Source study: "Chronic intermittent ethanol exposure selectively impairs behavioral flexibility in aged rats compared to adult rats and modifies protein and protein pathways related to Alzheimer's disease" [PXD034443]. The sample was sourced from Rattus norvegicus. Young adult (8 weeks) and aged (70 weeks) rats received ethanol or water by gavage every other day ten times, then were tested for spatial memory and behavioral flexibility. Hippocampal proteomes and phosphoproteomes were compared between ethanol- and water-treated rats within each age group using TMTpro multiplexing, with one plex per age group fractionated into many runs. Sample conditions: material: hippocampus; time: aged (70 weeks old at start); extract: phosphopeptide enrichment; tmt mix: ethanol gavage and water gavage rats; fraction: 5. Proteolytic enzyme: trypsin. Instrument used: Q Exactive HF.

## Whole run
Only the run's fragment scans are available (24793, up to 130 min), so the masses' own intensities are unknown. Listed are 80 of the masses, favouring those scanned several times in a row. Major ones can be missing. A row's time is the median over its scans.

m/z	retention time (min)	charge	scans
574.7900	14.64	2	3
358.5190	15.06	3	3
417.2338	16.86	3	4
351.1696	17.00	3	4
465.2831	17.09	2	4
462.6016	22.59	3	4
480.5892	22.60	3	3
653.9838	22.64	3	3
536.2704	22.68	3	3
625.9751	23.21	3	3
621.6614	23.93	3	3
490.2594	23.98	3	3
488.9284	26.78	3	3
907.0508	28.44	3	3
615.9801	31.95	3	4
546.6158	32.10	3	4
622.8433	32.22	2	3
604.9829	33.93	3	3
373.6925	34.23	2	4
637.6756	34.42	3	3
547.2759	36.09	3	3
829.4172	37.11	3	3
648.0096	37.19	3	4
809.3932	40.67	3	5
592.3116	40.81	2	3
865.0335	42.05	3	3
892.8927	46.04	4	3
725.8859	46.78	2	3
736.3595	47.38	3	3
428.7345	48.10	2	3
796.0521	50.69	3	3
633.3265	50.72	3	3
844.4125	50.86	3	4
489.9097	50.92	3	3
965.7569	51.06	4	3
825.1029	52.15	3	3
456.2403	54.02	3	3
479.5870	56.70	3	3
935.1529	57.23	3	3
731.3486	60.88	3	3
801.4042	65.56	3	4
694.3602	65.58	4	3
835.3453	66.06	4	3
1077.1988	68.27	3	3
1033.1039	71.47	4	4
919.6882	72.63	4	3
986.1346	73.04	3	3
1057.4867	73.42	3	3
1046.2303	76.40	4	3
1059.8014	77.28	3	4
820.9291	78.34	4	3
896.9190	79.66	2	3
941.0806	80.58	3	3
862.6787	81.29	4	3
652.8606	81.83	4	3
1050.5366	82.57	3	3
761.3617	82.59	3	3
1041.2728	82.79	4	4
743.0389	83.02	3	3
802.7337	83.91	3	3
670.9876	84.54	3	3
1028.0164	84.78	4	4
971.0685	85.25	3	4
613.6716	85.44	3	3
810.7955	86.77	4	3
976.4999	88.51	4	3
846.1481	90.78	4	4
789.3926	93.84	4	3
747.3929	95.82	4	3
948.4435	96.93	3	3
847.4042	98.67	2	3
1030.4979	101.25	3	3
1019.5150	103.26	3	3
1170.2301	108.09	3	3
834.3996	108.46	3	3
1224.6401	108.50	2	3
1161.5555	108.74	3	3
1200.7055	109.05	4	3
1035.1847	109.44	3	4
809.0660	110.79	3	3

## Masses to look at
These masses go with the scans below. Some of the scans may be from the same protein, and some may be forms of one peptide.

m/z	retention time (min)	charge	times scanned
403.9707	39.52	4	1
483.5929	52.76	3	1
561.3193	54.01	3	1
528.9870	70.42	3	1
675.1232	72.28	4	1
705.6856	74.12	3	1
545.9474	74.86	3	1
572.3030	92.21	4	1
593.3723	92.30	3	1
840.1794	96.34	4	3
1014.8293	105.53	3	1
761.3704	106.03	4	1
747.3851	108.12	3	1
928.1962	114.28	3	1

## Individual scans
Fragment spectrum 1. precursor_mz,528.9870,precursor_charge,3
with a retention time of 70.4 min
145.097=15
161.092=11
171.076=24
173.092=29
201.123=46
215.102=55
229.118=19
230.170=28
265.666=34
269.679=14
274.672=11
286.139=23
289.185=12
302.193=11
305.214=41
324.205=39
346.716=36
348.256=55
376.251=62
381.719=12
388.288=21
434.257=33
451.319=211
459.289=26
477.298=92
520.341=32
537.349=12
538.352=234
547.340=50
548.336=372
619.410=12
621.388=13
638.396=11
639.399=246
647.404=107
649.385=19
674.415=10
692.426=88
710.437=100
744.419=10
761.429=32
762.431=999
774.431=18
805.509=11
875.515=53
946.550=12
Assignments: 451.319 = y1, 538.352 = y2, 269.679 = y2(2+), 639.399 = y3, 710.437 = y4, 376.251 = b1, 477.298 = b2, 548.336 = b3, 647.404 = b4, 762.431 = b5, 875.515 = b6, 946.550 = b7, 621.388 = y3-18, 692.426 = y4-18, 346.716 = y4-18(2+), 805.509 = y5-18, 459.289 = b2-18, 744.419 = b5-18, 348.256 = a1, 520.341 = a3, 619.410 = a4, 145.097 = internal TA-28, 173.092 = internal TA, 201.123 = internal DI-28, 215.102 = internal VD, 229.118 = internal DI, 286.139 = internal AVD, 305.214 = tag ion
Top candidate: (+304.21)-ATAVDIATSK(+304.21)
Assignment confidence: high
Other possibilities: n/a

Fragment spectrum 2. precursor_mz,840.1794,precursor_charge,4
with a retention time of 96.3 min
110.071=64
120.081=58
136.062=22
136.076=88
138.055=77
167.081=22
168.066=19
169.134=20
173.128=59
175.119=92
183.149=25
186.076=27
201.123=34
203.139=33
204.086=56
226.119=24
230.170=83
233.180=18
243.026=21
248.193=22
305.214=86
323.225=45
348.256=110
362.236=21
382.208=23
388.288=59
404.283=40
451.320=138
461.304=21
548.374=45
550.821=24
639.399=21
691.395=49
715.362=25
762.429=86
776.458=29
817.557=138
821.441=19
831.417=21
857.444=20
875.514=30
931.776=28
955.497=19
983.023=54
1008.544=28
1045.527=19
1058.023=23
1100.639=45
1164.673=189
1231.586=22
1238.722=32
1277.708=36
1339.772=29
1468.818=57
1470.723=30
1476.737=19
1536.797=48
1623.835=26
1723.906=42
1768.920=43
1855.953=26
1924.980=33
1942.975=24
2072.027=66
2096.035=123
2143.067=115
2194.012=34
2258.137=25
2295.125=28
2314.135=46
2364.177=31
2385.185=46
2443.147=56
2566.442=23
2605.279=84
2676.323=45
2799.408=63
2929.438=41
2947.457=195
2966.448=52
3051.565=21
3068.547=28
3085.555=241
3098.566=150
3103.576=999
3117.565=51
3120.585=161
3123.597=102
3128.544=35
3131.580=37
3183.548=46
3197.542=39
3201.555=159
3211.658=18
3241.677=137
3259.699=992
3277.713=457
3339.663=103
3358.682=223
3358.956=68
Assignments: 175.119 = y1, 817.557 = y4, 1164.673 = y7, 1536.797 = y10, 1623.835 = y11, 362.236 = b1, 461.304 = b2, 691.395 = b4, 762.429 = b5, 875.514 = b6, 2194.012 = b16, 3183.548 = b22, 955.497 = y13-17(2+), 2385.185 = y17-98, 2799.408 = y21-98, 1723.906 = b13-98, 2096.035 = b16-98, 2443.147 = b19-98, 120.081 = Imm-F, 305.214 = tag ion
Top candidate: (+304.21)-GVTEAIQNFS(+79.97)FRSQEDMSEPLK(+304.21)R
Assignment confidence: fairly high
Other possibilities: (+304.21)-GVTEAIQNFSFRS(+79.97)QEDMSEPLK(+304.21)R, very low
The site of the modification is ambiguous.

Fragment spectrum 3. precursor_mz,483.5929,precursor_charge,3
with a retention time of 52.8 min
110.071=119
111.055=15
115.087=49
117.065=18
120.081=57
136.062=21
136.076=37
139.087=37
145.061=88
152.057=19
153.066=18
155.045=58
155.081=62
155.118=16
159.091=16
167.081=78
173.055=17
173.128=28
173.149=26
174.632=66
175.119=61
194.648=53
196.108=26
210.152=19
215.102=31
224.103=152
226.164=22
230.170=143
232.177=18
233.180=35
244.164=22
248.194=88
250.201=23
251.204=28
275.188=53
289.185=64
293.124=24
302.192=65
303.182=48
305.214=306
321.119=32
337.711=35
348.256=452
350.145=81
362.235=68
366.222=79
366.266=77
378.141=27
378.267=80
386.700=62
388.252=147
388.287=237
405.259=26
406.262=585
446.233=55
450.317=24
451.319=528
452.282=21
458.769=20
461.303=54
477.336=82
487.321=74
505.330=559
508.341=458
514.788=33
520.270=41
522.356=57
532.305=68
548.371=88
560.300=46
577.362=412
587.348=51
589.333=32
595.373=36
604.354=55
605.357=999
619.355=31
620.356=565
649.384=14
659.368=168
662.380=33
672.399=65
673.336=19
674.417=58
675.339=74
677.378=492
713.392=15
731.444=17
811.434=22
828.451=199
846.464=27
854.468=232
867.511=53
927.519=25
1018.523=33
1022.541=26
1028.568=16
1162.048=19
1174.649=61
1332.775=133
Assignments: 451.319 = y1, 226.164 = y1(2+), 508.341 = y2, 675.339 = y3, 386.700 = y4(2+), 406.262 = b1, 505.330 = b2, 620.356 = b3, 677.378 = b4, 577.362 = y3-98, 289.185 = y3-98(2+), 674.417 = y4-98, 337.711 = y4-98(2+), 366.222 = y5-98(2+), 846.464 = y6-98, 487.321 = b2-18, 659.368 = b4-18, 378.267 = a1, 477.336 = a2, 649.384 = a4, 145.061 = internal DG-28, 155.081 = internal GP, 173.055 = internal DG, 215.102 = internal VD, 305.214 = tag ion
Top candidate: (+304.21)-TVDGPS(+79.97)GK(+304.21)
Assignment confidence: high
Other possibilities: n/a

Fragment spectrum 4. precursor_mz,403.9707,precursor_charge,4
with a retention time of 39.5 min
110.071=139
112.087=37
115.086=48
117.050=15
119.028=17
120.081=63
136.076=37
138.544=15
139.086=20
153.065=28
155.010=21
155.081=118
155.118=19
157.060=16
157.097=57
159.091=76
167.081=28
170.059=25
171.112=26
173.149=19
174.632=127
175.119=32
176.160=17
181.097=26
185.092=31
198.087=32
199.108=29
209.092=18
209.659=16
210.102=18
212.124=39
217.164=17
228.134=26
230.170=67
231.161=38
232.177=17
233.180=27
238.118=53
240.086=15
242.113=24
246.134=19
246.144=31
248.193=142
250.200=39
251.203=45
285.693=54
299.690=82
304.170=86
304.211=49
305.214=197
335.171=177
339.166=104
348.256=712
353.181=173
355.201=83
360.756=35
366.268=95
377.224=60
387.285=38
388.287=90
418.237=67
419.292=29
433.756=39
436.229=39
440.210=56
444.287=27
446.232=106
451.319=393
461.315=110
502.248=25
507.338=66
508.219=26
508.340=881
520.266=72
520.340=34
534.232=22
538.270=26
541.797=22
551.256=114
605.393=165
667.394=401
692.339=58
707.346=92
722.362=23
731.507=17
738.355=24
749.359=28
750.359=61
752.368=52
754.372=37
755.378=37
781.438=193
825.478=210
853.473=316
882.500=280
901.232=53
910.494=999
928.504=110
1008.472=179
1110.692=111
Assignments: 451.319 = y1, 508.340 = y2, 605.393 = y3, 461.315 = b1, 231.161 = b1(2+), 299.690 = b2(2+), 1008.472 = b5, 667.394 = b3-98, 853.473 = b4-98, 910.494 = b5-98, 155.081 = internal GP, 110.071 = Imm-H, 112.087 = Imm-R-17, 159.091 = Imm-W, 305.214 = tag ion
Top candidate: (+304.21)-RHS(+79.97)WGPGK(+304.21)
Assignment confidence: high
Other possibilities: n/a

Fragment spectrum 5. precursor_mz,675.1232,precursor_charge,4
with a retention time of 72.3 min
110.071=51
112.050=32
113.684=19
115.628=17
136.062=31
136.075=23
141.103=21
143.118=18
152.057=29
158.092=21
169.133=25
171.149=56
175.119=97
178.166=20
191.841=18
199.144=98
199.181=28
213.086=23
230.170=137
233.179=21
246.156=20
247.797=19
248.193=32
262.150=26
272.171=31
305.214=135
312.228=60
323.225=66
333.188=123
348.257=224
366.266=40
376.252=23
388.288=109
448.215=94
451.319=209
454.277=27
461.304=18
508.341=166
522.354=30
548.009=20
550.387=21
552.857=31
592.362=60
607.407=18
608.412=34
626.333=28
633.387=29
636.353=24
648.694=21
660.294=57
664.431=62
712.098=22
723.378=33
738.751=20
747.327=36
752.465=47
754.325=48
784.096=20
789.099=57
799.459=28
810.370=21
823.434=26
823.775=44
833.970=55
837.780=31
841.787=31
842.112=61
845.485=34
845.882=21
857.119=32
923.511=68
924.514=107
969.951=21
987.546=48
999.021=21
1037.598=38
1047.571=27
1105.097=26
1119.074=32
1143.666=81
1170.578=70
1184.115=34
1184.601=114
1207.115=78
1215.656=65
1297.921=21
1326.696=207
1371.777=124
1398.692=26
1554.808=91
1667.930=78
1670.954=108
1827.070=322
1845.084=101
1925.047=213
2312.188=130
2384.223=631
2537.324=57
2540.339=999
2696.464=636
Assignments: 175.119 = y1, 262.150 = y2, 333.188 = y3, 448.215 = y4, 660.294 = y6, 747.327 = y7, 1326.696 = y9, 1554.808 = y11, 376.252 = b1, 1143.666 = b5, 1371.777 = b7, 789.099 = b13(3+), 841.787 = b15(3+), 158.092 = y1-17, 348.257 = a1, 136.075 = Imm-Y, 305.214 = tag ion
Top candidate: (+304.21)-AGK(+304.21)YDLDFK(+304.21)SPDDASR
Assignment confidence: high
Other possibilities: n/a

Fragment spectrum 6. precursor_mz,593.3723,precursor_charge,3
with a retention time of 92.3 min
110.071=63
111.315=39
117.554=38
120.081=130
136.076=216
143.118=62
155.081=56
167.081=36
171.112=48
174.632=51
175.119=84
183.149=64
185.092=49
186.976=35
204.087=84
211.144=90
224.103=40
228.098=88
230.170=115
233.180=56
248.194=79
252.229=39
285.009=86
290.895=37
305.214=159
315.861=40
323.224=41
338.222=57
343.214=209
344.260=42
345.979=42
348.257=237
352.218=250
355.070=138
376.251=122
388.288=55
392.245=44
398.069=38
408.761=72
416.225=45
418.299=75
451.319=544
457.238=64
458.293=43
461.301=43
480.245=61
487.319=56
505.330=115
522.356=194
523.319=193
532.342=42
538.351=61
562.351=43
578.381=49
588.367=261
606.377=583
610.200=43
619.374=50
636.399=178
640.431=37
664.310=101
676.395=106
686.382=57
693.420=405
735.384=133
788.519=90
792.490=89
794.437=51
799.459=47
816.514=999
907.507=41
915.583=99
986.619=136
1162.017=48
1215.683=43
Assignments: 451.319 = y1, 522.356 = y2, 636.399 = y3, 693.420 = y4, 792.490 = y5, 418.299 = b1, 505.330 = b2, 606.377 = b3, 816.514 = b5, 915.583 = b6, 986.619 = b7, 619.374 = y3-17, 676.395 = y4-17, 487.319 = b2-18, 588.367 = b3-18, 578.381 = a3, 788.519 = a5, 143.118 = internal VA-28, 171.112 = internal VA, 183.149 = internal PL-28, 211.144 = internal PL, 305.214 = tag ion
Top candidate: (+304.21)-LSTPLVAVGNAK(+304.21)
Assignment confidence: high
Other possibilities: n/a

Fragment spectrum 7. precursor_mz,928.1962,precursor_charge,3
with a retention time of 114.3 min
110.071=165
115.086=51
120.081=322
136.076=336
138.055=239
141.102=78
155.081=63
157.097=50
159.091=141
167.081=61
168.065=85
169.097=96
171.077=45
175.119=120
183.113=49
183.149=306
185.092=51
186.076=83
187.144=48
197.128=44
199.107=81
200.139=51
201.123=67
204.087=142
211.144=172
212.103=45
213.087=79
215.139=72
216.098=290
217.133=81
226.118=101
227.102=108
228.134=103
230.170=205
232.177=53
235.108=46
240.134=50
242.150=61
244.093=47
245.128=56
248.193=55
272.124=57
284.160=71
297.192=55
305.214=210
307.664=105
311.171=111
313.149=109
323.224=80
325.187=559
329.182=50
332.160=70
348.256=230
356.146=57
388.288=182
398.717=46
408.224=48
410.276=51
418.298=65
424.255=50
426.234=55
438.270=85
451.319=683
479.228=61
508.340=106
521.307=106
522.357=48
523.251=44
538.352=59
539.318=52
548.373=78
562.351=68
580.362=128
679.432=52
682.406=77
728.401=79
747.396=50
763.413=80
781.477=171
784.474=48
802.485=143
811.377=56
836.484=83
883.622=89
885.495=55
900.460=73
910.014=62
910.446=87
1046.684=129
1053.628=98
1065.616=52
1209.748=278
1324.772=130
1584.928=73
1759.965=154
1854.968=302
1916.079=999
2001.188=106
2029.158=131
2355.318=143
Assignments: 451.319 = y1, 883.622 = y2, 1046.684 = y3, 1209.748 = y4, 1324.772 = y5, 1584.928 = y7, 836.484 = y8(2+), 910.014 = y9(2+), 1916.079 = y10, 2029.158 = y11, 1065.616 = y12(2+), 216.098 = b2, 313.149 = b3, 426.234 = b4, 408.224 = b4-18, 523.251 = b5-17, 311.171 = internal NIT-18, 325.187 = internal NPL, 329.182 = internal NIT, 332.160 = internal PFS, 438.270 = internal PLNI, 479.228 = internal PFSF, 539.318 = internal PLNIT, 120.081 = Imm-F, 136.076 = Imm-Y, 305.214 = tag ion
Top candidate: TNPLNITLPFSFIDYYK(+304.21)K(+304.21)
Assignment confidence: high
Other possibilities: n/a

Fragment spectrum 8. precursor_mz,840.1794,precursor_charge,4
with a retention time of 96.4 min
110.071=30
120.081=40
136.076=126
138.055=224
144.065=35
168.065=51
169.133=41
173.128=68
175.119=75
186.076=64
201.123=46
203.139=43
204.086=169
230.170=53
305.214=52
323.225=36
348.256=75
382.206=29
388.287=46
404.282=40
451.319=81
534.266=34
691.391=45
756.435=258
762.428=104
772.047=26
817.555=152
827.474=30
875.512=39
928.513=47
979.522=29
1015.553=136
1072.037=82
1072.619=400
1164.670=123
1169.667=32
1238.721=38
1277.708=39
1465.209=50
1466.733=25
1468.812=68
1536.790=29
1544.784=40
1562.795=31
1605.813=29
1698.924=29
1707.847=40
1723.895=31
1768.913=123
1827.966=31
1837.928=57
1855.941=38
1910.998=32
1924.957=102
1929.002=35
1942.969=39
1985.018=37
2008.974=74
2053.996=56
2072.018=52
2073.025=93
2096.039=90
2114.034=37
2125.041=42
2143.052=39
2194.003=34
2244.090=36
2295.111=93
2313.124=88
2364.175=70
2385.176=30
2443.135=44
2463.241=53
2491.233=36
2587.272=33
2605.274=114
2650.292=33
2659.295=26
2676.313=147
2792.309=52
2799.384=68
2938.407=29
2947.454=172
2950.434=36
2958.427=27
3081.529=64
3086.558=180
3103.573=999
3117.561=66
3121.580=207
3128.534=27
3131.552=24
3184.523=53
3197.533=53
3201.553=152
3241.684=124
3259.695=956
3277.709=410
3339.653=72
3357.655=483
Same precursor as scan 2 and at about the same time. A modification may sit on another residue here, which would move the fragments between the two sites. The peaks in common include that scan's b4, b5, b6, b16, y1, y4, y7 and y10.
Assignments: 175.119 = y1, 817.555 = y4, 1164.670 = y7, 1536.790 = y10, 691.391 = b4, 762.428 = b5, 875.512 = b6, 2194.003 = b16, 1605.813 = y11-98, 1072.037 = y15-98(2+), 2385.176 = y17-98, 2799.384 = y21-98, 1723.895 = b13-98, 2096.039 = b16-98, 2443.135 = b19-98, 3357.655 = precursor, 120.081 = Imm-F, 305.214 = tag ion
Top candidate: (+304.21)-GVTEAIQNFSFRS(+79.97)QEDMSEPLK(+304.21)R
Assignment confidence: medium
Other possibilities: (+304.21)-GVTEAIQNFS(+79.97)FRSQEDMSEPLK(+304.21)R, very low
The site of the modification is ambiguous.

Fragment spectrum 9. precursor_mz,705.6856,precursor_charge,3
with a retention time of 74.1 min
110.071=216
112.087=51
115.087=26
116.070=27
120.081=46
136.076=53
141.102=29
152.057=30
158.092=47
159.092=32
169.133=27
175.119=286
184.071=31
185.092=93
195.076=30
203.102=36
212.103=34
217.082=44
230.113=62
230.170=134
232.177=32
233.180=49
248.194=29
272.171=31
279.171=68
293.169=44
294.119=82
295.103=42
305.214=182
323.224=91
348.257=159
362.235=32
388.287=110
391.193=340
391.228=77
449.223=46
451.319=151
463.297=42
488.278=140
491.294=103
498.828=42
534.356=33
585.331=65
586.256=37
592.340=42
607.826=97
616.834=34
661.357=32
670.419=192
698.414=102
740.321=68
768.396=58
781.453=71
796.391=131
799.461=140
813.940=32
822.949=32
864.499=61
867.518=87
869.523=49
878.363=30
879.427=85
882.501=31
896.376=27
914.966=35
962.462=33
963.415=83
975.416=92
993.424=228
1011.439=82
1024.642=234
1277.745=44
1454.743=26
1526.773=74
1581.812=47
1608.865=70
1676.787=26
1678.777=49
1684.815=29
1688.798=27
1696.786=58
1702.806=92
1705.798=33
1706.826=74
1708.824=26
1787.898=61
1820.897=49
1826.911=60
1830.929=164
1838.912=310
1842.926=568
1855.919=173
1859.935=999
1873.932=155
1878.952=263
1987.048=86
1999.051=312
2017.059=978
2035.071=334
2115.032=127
Assignments: 175.119 = y1, 391.193 = y3, 740.321 = y6, 491.294 = b1, 592.340 = b2, 1024.642 = b3, 158.092 = y1-17, 896.376 = y8-98, 993.424 = y9-98, 1526.773 = y11-98, 1277.745 = b6-98, 813.940 = b9-98(2+), 962.462 = b11-17(2+), 463.297 = a1, 2115.032 = precursor, 112.087 = Imm-R-17, 120.081 = Imm-F, 159.092 = Imm-W, 305.214 = tag ion
Top candidate: (+304.21)-WTK(+304.21)PSS(+79.97)FSDSER
Assignment confidence: medium
Other possibilities: (+304.21)-WTK(+304.21)PS(+79.97)SFSDSER, very low
The site of the modification is ambiguous.

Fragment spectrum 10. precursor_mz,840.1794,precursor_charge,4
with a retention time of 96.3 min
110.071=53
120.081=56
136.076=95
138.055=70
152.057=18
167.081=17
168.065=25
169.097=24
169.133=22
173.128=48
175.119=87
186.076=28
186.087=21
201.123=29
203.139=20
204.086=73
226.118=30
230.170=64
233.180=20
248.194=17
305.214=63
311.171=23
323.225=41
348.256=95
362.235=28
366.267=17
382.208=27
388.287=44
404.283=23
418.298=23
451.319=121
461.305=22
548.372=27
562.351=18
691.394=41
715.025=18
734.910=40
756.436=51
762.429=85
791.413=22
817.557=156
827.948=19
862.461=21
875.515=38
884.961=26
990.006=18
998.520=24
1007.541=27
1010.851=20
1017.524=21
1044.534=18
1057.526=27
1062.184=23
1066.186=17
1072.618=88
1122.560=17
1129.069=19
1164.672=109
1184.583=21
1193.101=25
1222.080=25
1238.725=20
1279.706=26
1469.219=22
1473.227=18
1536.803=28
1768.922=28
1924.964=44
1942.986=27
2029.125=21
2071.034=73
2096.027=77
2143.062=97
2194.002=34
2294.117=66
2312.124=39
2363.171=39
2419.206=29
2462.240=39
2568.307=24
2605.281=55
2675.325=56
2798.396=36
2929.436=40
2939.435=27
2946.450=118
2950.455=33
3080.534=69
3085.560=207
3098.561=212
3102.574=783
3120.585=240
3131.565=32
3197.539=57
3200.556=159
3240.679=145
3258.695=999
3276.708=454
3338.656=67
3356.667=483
The same precursor as scan 2 and at about the same time. A modification may sit on another residue here, which would move the fragments between the two sites. Shared peaks include scan 2's b4, b5, b6, b16, y1, y4, y7 and y10.
Assignments: 175.119 = y1, 817.557 = y4, 1164.672 = y7, 1279.706 = y8, 1536.803 = y10, 362.235 = b1, 461.305 = b2, 562.351 = b3, 691.394 = b4, 762.429 = b5, 875.515 = b6, 827.948 = b12(2+), 2194.002 = b16, 998.520 = y14-98(2+), 1129.069 = y16-98(2+), 1193.101 = y17-98(2+), 862.461 = b13-98(2+), 2096.027 = b16-98, 1222.080 = b19-98(2+), 120.081 = Imm-F, 305.214 = tag ion
Top candidate: (+304.21)-GVTEAIQNFSFRS(+79.97)QEDMSEPLK(+304.21)R
Assignment confidence: fairly high
Other possibilities: (+304.21)-GVTEAIQNFS(+79.97)FRSQEDMSEPLK(+304.21)R, very low
The site of the modification is ambiguous.

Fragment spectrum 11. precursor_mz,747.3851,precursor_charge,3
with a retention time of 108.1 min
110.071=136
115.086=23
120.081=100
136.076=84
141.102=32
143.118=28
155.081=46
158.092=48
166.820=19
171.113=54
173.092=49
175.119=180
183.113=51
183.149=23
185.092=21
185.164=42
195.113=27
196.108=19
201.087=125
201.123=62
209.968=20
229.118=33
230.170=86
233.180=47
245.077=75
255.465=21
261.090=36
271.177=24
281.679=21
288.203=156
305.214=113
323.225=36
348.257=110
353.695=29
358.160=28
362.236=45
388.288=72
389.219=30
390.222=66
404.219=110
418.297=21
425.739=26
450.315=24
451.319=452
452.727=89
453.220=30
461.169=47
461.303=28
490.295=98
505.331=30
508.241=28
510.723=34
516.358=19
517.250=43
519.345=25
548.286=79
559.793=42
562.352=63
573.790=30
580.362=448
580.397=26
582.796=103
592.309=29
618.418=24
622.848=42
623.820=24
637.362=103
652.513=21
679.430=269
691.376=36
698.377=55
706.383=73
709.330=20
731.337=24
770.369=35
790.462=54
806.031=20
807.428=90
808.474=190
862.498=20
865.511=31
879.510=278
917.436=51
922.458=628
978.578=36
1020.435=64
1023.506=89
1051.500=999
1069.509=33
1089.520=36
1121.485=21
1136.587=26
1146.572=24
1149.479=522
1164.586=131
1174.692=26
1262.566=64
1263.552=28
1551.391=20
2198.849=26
Assignments: 451.319 = y1, 580.362 = y2, 679.430 = y3, 808.474 = y4, 879.510 = y5, 978.578 = y6, 362.236 = b1, 490.295 = b2, 637.362 = b3, 1020.435 = b6, 1149.479 = b7, 1262.566 = b8, 562.352 = y2-18, 281.679 = y2-18(2+), 790.462 = y4-18, 706.383 = b4-98, 807.428 = b5-98, 922.458 = b6-98, 1051.500 = b7-98, 1164.586 = b8-98, 1121.485 = a7, 143.118 = internal VA-28, 171.113 = internal VA, 173.092 = internal AE-28, 201.087 = internal AE, 201.123 = internal EV-28, 229.118 = internal EV, 245.077 = internal DE, 358.160 = internal DEL, 120.081 = Imm-F, 305.214 = tag ion
Top candidate: (+304.21)-GQFS(+79.97)TDELVAEVEK(+304.21)
Assignment confidence: fairly high
Other possibilities: n/a

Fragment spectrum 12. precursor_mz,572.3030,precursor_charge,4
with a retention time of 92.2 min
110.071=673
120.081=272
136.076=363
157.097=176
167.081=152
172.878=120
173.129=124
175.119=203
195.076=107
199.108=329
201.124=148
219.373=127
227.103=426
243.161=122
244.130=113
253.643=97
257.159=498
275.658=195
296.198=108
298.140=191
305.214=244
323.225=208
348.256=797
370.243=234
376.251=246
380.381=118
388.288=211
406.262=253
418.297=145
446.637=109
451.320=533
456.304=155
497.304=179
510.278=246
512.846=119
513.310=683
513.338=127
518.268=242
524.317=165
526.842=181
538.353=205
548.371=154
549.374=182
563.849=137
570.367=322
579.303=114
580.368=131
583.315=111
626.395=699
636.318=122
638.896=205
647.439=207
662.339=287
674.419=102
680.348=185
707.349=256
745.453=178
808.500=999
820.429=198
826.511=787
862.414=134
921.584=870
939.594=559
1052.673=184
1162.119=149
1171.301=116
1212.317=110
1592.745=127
Assignments: 175.119 = y1, 510.278 = y4, 376.251 = b1, 513.310 = b2, 257.159 = b2(2+), 626.395 = b3, 370.243 = b4(2+), 826.511 = b5, 939.594 = b6, 1052.673 = b7, 526.842 = b7(2+), 579.303 = y5-98, 680.348 = y6-98, 808.500 = b5-18, 921.584 = b6-18, 348.256 = a1, 173.129 = internal LS-28, 199.108 = internal PT, 201.124 = internal LS, 110.071 = Imm-H, 305.214 = tag ion
Top candidate: (+304.21)-AHLLSLLQQAETS(+79.97)PTHR
Assignment confidence: fairly high
Other possibilities: n/a

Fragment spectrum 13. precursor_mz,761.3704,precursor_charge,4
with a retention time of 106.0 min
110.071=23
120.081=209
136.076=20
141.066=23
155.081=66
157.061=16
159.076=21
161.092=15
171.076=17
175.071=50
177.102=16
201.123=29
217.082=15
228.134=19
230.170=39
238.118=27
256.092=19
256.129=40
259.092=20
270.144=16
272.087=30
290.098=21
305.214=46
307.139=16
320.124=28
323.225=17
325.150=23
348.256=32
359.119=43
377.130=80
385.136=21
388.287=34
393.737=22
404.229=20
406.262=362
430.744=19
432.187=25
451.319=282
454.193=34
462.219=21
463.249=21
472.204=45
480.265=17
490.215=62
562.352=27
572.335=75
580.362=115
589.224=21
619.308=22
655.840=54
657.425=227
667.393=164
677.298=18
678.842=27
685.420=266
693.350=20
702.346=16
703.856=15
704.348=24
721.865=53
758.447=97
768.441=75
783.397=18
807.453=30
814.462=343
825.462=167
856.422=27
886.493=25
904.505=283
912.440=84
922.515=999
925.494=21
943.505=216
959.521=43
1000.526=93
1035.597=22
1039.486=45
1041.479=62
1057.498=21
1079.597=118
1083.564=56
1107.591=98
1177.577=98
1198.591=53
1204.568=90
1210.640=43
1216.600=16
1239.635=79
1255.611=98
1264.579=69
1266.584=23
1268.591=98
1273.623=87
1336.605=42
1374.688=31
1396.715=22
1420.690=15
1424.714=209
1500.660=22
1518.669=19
Assignments: 451.319 = y1, 580.362 = y2, 667.393 = y3, 768.441 = y4, 825.462 = y5, 922.515 = y6, 1035.597 = y7, 406.262 = b1, 783.397 = b4, 912.440 = b5, 1041.479 = b6, 1518.669 = b11, 562.352 = y2-18, 807.453 = y5-18, 404.229 = y5-18(2+), 904.505 = y6-18, 1057.498 = y18-17(2+), 572.335 = b3-98, 685.420 = b4-98, 814.462 = b5-98, 943.505 = b6-98, 1000.526 = b7-98, 1216.600 = b9-98, 1273.623 = b10-98, 1420.690 = b11-98, 1500.660 = b11-18, 141.066 = internal GT-18, 155.081 = internal PG, 157.061 = internal SS-18, 159.076 = internal GT, 175.071 = internal SS, 201.123 = internal IS, 217.082 = internal TD, 238.118 = internal PGT-18, 256.129 = internal PGT, 259.092 = internal EE, 272.087 = internal SSD-18, 290.098 = internal SSD, 320.124 = internal DGF, 377.130 = internal SSSD, 472.204 = internal PGTSE, 120.081 = Imm-F, 305.214 = tag ion
Top candidate: (+304.21)-TPS(+79.97)LEEGTDGFISSSDIPGTSEK(+304.21)
Assignment confidence: high
Other possibilities: n/a

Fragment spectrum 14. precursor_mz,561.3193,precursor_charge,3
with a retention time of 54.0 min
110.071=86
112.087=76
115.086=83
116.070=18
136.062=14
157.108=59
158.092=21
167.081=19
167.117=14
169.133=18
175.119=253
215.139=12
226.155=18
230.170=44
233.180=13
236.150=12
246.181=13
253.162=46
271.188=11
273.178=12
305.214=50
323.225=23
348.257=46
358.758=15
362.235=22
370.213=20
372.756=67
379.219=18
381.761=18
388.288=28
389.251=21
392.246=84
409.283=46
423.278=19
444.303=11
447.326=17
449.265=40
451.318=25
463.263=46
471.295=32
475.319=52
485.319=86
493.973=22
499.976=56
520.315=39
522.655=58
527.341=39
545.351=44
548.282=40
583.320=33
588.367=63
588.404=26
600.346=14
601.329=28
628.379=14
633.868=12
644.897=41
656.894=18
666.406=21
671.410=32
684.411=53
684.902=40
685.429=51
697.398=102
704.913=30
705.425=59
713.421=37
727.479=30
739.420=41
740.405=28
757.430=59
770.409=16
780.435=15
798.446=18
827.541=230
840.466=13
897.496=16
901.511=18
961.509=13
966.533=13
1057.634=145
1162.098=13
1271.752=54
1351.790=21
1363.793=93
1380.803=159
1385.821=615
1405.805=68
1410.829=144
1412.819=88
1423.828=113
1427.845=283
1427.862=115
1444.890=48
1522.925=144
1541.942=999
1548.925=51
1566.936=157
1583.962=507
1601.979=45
Assignments: 175.119 = y1, 444.303 = y3, 545.351 = y4, 273.178 = y4(2+), 757.430 = y6, 379.219 = y6(2+), 362.235 = b1, 475.319 = b2, 588.404 = b3, 372.756 = b4(2+), 463.263 = b5(2+), 157.108 = y1-18, 158.092 = y1-17, 527.341 = y4-18, 739.420 = y6-18, 740.405 = y6-17, 370.213 = y6-18(2+), 840.466 = y7-98, 727.479 = b4-17, 827.541 = b5-98, 520.315 = b7-98(2+), 705.425 = b10-98(2+), 447.326 = a2, 112.087 = Imm-R-17, 305.214 = tag ion
Top candidate: (+304.21)-GILRT(+79.97)PDTIRR
Assignment confidence: high
Other possibilities: n/a

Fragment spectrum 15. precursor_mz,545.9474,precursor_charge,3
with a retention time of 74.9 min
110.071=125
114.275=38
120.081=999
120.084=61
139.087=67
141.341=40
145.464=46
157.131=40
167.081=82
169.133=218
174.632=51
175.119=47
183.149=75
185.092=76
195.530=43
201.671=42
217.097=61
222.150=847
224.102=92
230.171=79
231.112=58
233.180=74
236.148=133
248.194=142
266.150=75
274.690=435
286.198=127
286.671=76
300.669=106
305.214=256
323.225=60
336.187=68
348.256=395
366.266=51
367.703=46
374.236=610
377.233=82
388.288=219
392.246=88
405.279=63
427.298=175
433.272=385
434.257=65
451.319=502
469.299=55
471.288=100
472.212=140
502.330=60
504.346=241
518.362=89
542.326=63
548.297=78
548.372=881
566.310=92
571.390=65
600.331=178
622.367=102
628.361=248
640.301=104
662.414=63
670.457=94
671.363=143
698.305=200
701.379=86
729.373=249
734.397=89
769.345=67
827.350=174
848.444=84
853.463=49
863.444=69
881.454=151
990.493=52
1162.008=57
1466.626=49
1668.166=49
Assignments: 451.319 = y1, 548.372 = y2, 274.690 = y2(2+), 662.414 = y3, 472.212 = b1, 698.305 = b3, 827.350 = b4, 471.288 = b2-98, 600.331 = b3-98, 729.373 = b4-98, 990.493 = b6-98, 120.081 = Imm-F, 305.214 = tag ion
Top candidate: (+304.21)-S(+79.97)PEEFNPK(+304.21)
Assignment confidence: high
Other possibilities: n/a

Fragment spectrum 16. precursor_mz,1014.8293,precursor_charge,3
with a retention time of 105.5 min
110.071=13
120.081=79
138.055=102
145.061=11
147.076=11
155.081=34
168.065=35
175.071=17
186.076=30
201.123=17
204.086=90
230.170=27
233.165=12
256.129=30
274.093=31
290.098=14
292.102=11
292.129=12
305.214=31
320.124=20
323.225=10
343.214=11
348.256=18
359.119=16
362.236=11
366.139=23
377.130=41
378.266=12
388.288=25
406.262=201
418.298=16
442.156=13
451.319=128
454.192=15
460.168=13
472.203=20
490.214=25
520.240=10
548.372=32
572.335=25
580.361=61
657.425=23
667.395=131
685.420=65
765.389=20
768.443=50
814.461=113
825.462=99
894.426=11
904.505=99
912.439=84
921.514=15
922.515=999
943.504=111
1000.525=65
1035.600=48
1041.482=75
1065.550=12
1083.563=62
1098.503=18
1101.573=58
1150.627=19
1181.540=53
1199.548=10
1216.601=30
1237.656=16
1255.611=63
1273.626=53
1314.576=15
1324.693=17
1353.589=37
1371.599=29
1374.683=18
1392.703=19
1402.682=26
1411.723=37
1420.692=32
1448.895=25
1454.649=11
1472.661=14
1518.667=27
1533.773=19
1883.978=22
Same neutral mass as scan 13, in a different charge state. Shared peaks include that scan's b11, y1, y2, y3, y4, y5, y6 and y7.
Assignments: 451.319 = y1, 580.361 = y2, 667.395 = y3, 768.443 = y4, 825.462 = y5, 922.515 = y6, 1035.600 = y7, 1150.627 = y8, 1237.656 = y9, 1324.693 = y10, 1411.723 = y11, 406.262 = b1, 912.439 = b5, 1041.482 = b6, 1098.503 = b7, 1199.548 = b8, 1314.576 = b9, 1371.599 = b10, 1518.667 = b11, 904.505 = y6-18, 572.335 = b3-98, 685.420 = b4-98, 765.389 = b4-18, 814.461 = b5-98, 894.426 = b5-18, 943.504 = b6-98, 1000.525 = b7-98, 1101.573 = b8-98, 1181.540 = b8-18, 1216.601 = b9-98, 1273.626 = b10-98, 1353.589 = b10-18, 1420.692 = b11-98, 1533.773 = b12-98, 378.266 = a1, 147.076 = internal SS-28, 155.081 = internal PG, 175.071 = internal SS, 201.123 = internal IS, 256.129 = internal PGT, 290.098 = internal SSD, 320.124 = internal DGF, 377.130 = internal SSSD, 472.203 = internal PGTSE, 120.081 = Imm-F, 305.214 = tag ion
Top candidate: (+304.21)-TPS(+79.97)LEEGTDGFISSSDIPGTSEK(+304.21)
Assignment confidence: high
Other possibilities: n/a

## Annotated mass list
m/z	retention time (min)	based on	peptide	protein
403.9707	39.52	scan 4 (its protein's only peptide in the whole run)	(+304.21)-RHS(+79.97)WGPGK(+304.21)	Arhgef2 (rests on one peptide)
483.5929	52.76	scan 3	(+304.21)-TVDGPS(+79.97)GK(+304.21)	Gapdh
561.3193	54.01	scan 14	(+304.21)-GILRT(+79.97)PDTIRR	Cltc
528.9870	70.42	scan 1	(+304.21)-ATAVDIATSK(+304.21)	Hspa12a
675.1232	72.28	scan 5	(+304.21)-AGK(+304.21)YDLDFK(+304.21)SPDDASR	Eno1
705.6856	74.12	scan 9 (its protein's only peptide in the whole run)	(+304.21)-WTK(+304.21)PSS(+79.97)FSDSER (site uncertain)	Lemd2 (rests on one peptide)
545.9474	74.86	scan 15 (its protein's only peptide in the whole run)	(+304.21)-S(+79.97)PEEFNPK(+304.21)	Tbc1d9 (rests on one peptide)
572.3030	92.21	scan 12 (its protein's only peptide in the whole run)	(+304.21)-AHLLSLLQQAETS(+79.97)PTHR	Dnaaf9 (rests on one peptide)
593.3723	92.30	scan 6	(+304.21)-LSTPLVAVGNAK(+304.21)	Clasp2
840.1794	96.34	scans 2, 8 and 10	(+304.21)-GVTEAIQNFSFRS(+79.97)QEDMSEPLK(+304.21)R (site uncertain)	Clasp2
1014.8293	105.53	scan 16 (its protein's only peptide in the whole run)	(+304.21)-TPS(+79.97)LEEGTDGFISSSDIPGTSEK(+304.21)	Slc43a1 (rests on one peptide)
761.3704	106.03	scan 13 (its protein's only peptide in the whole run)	(+304.21)-TPS(+79.97)LEEGTDGFISSSDIPGTSEK(+304.21)	Slc43a1 (rests on one peptide)
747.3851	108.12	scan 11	(+304.21)-GQFS(+79.97)TDELVAEVEK(+304.21)	Cltc
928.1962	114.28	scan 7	TNPLNITLPFSFIDYYK(+304.21)K(+304.21)	Hspa12a

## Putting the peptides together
- Scans 1 and 7: 2 peptides of Heat shock 70 kDa protein 12A (Hspa12a, A0A8I6A691). These scans cover residues 414-431 and 671-680 of its 691 residues.
- Scans 2, 6, 8 and 10: 2 peptides of CLIP-associating protein 2 (Clasp2, Q99JD4). These scans cover residues 435-446 and 935-957 of its 1286 residues.
- Scans 11 and 14: 2 peptides of Clathrin heavy chain 1 (Cltc, P11442). These scans cover residues 390-400 and 838-851 of its 1675 residues.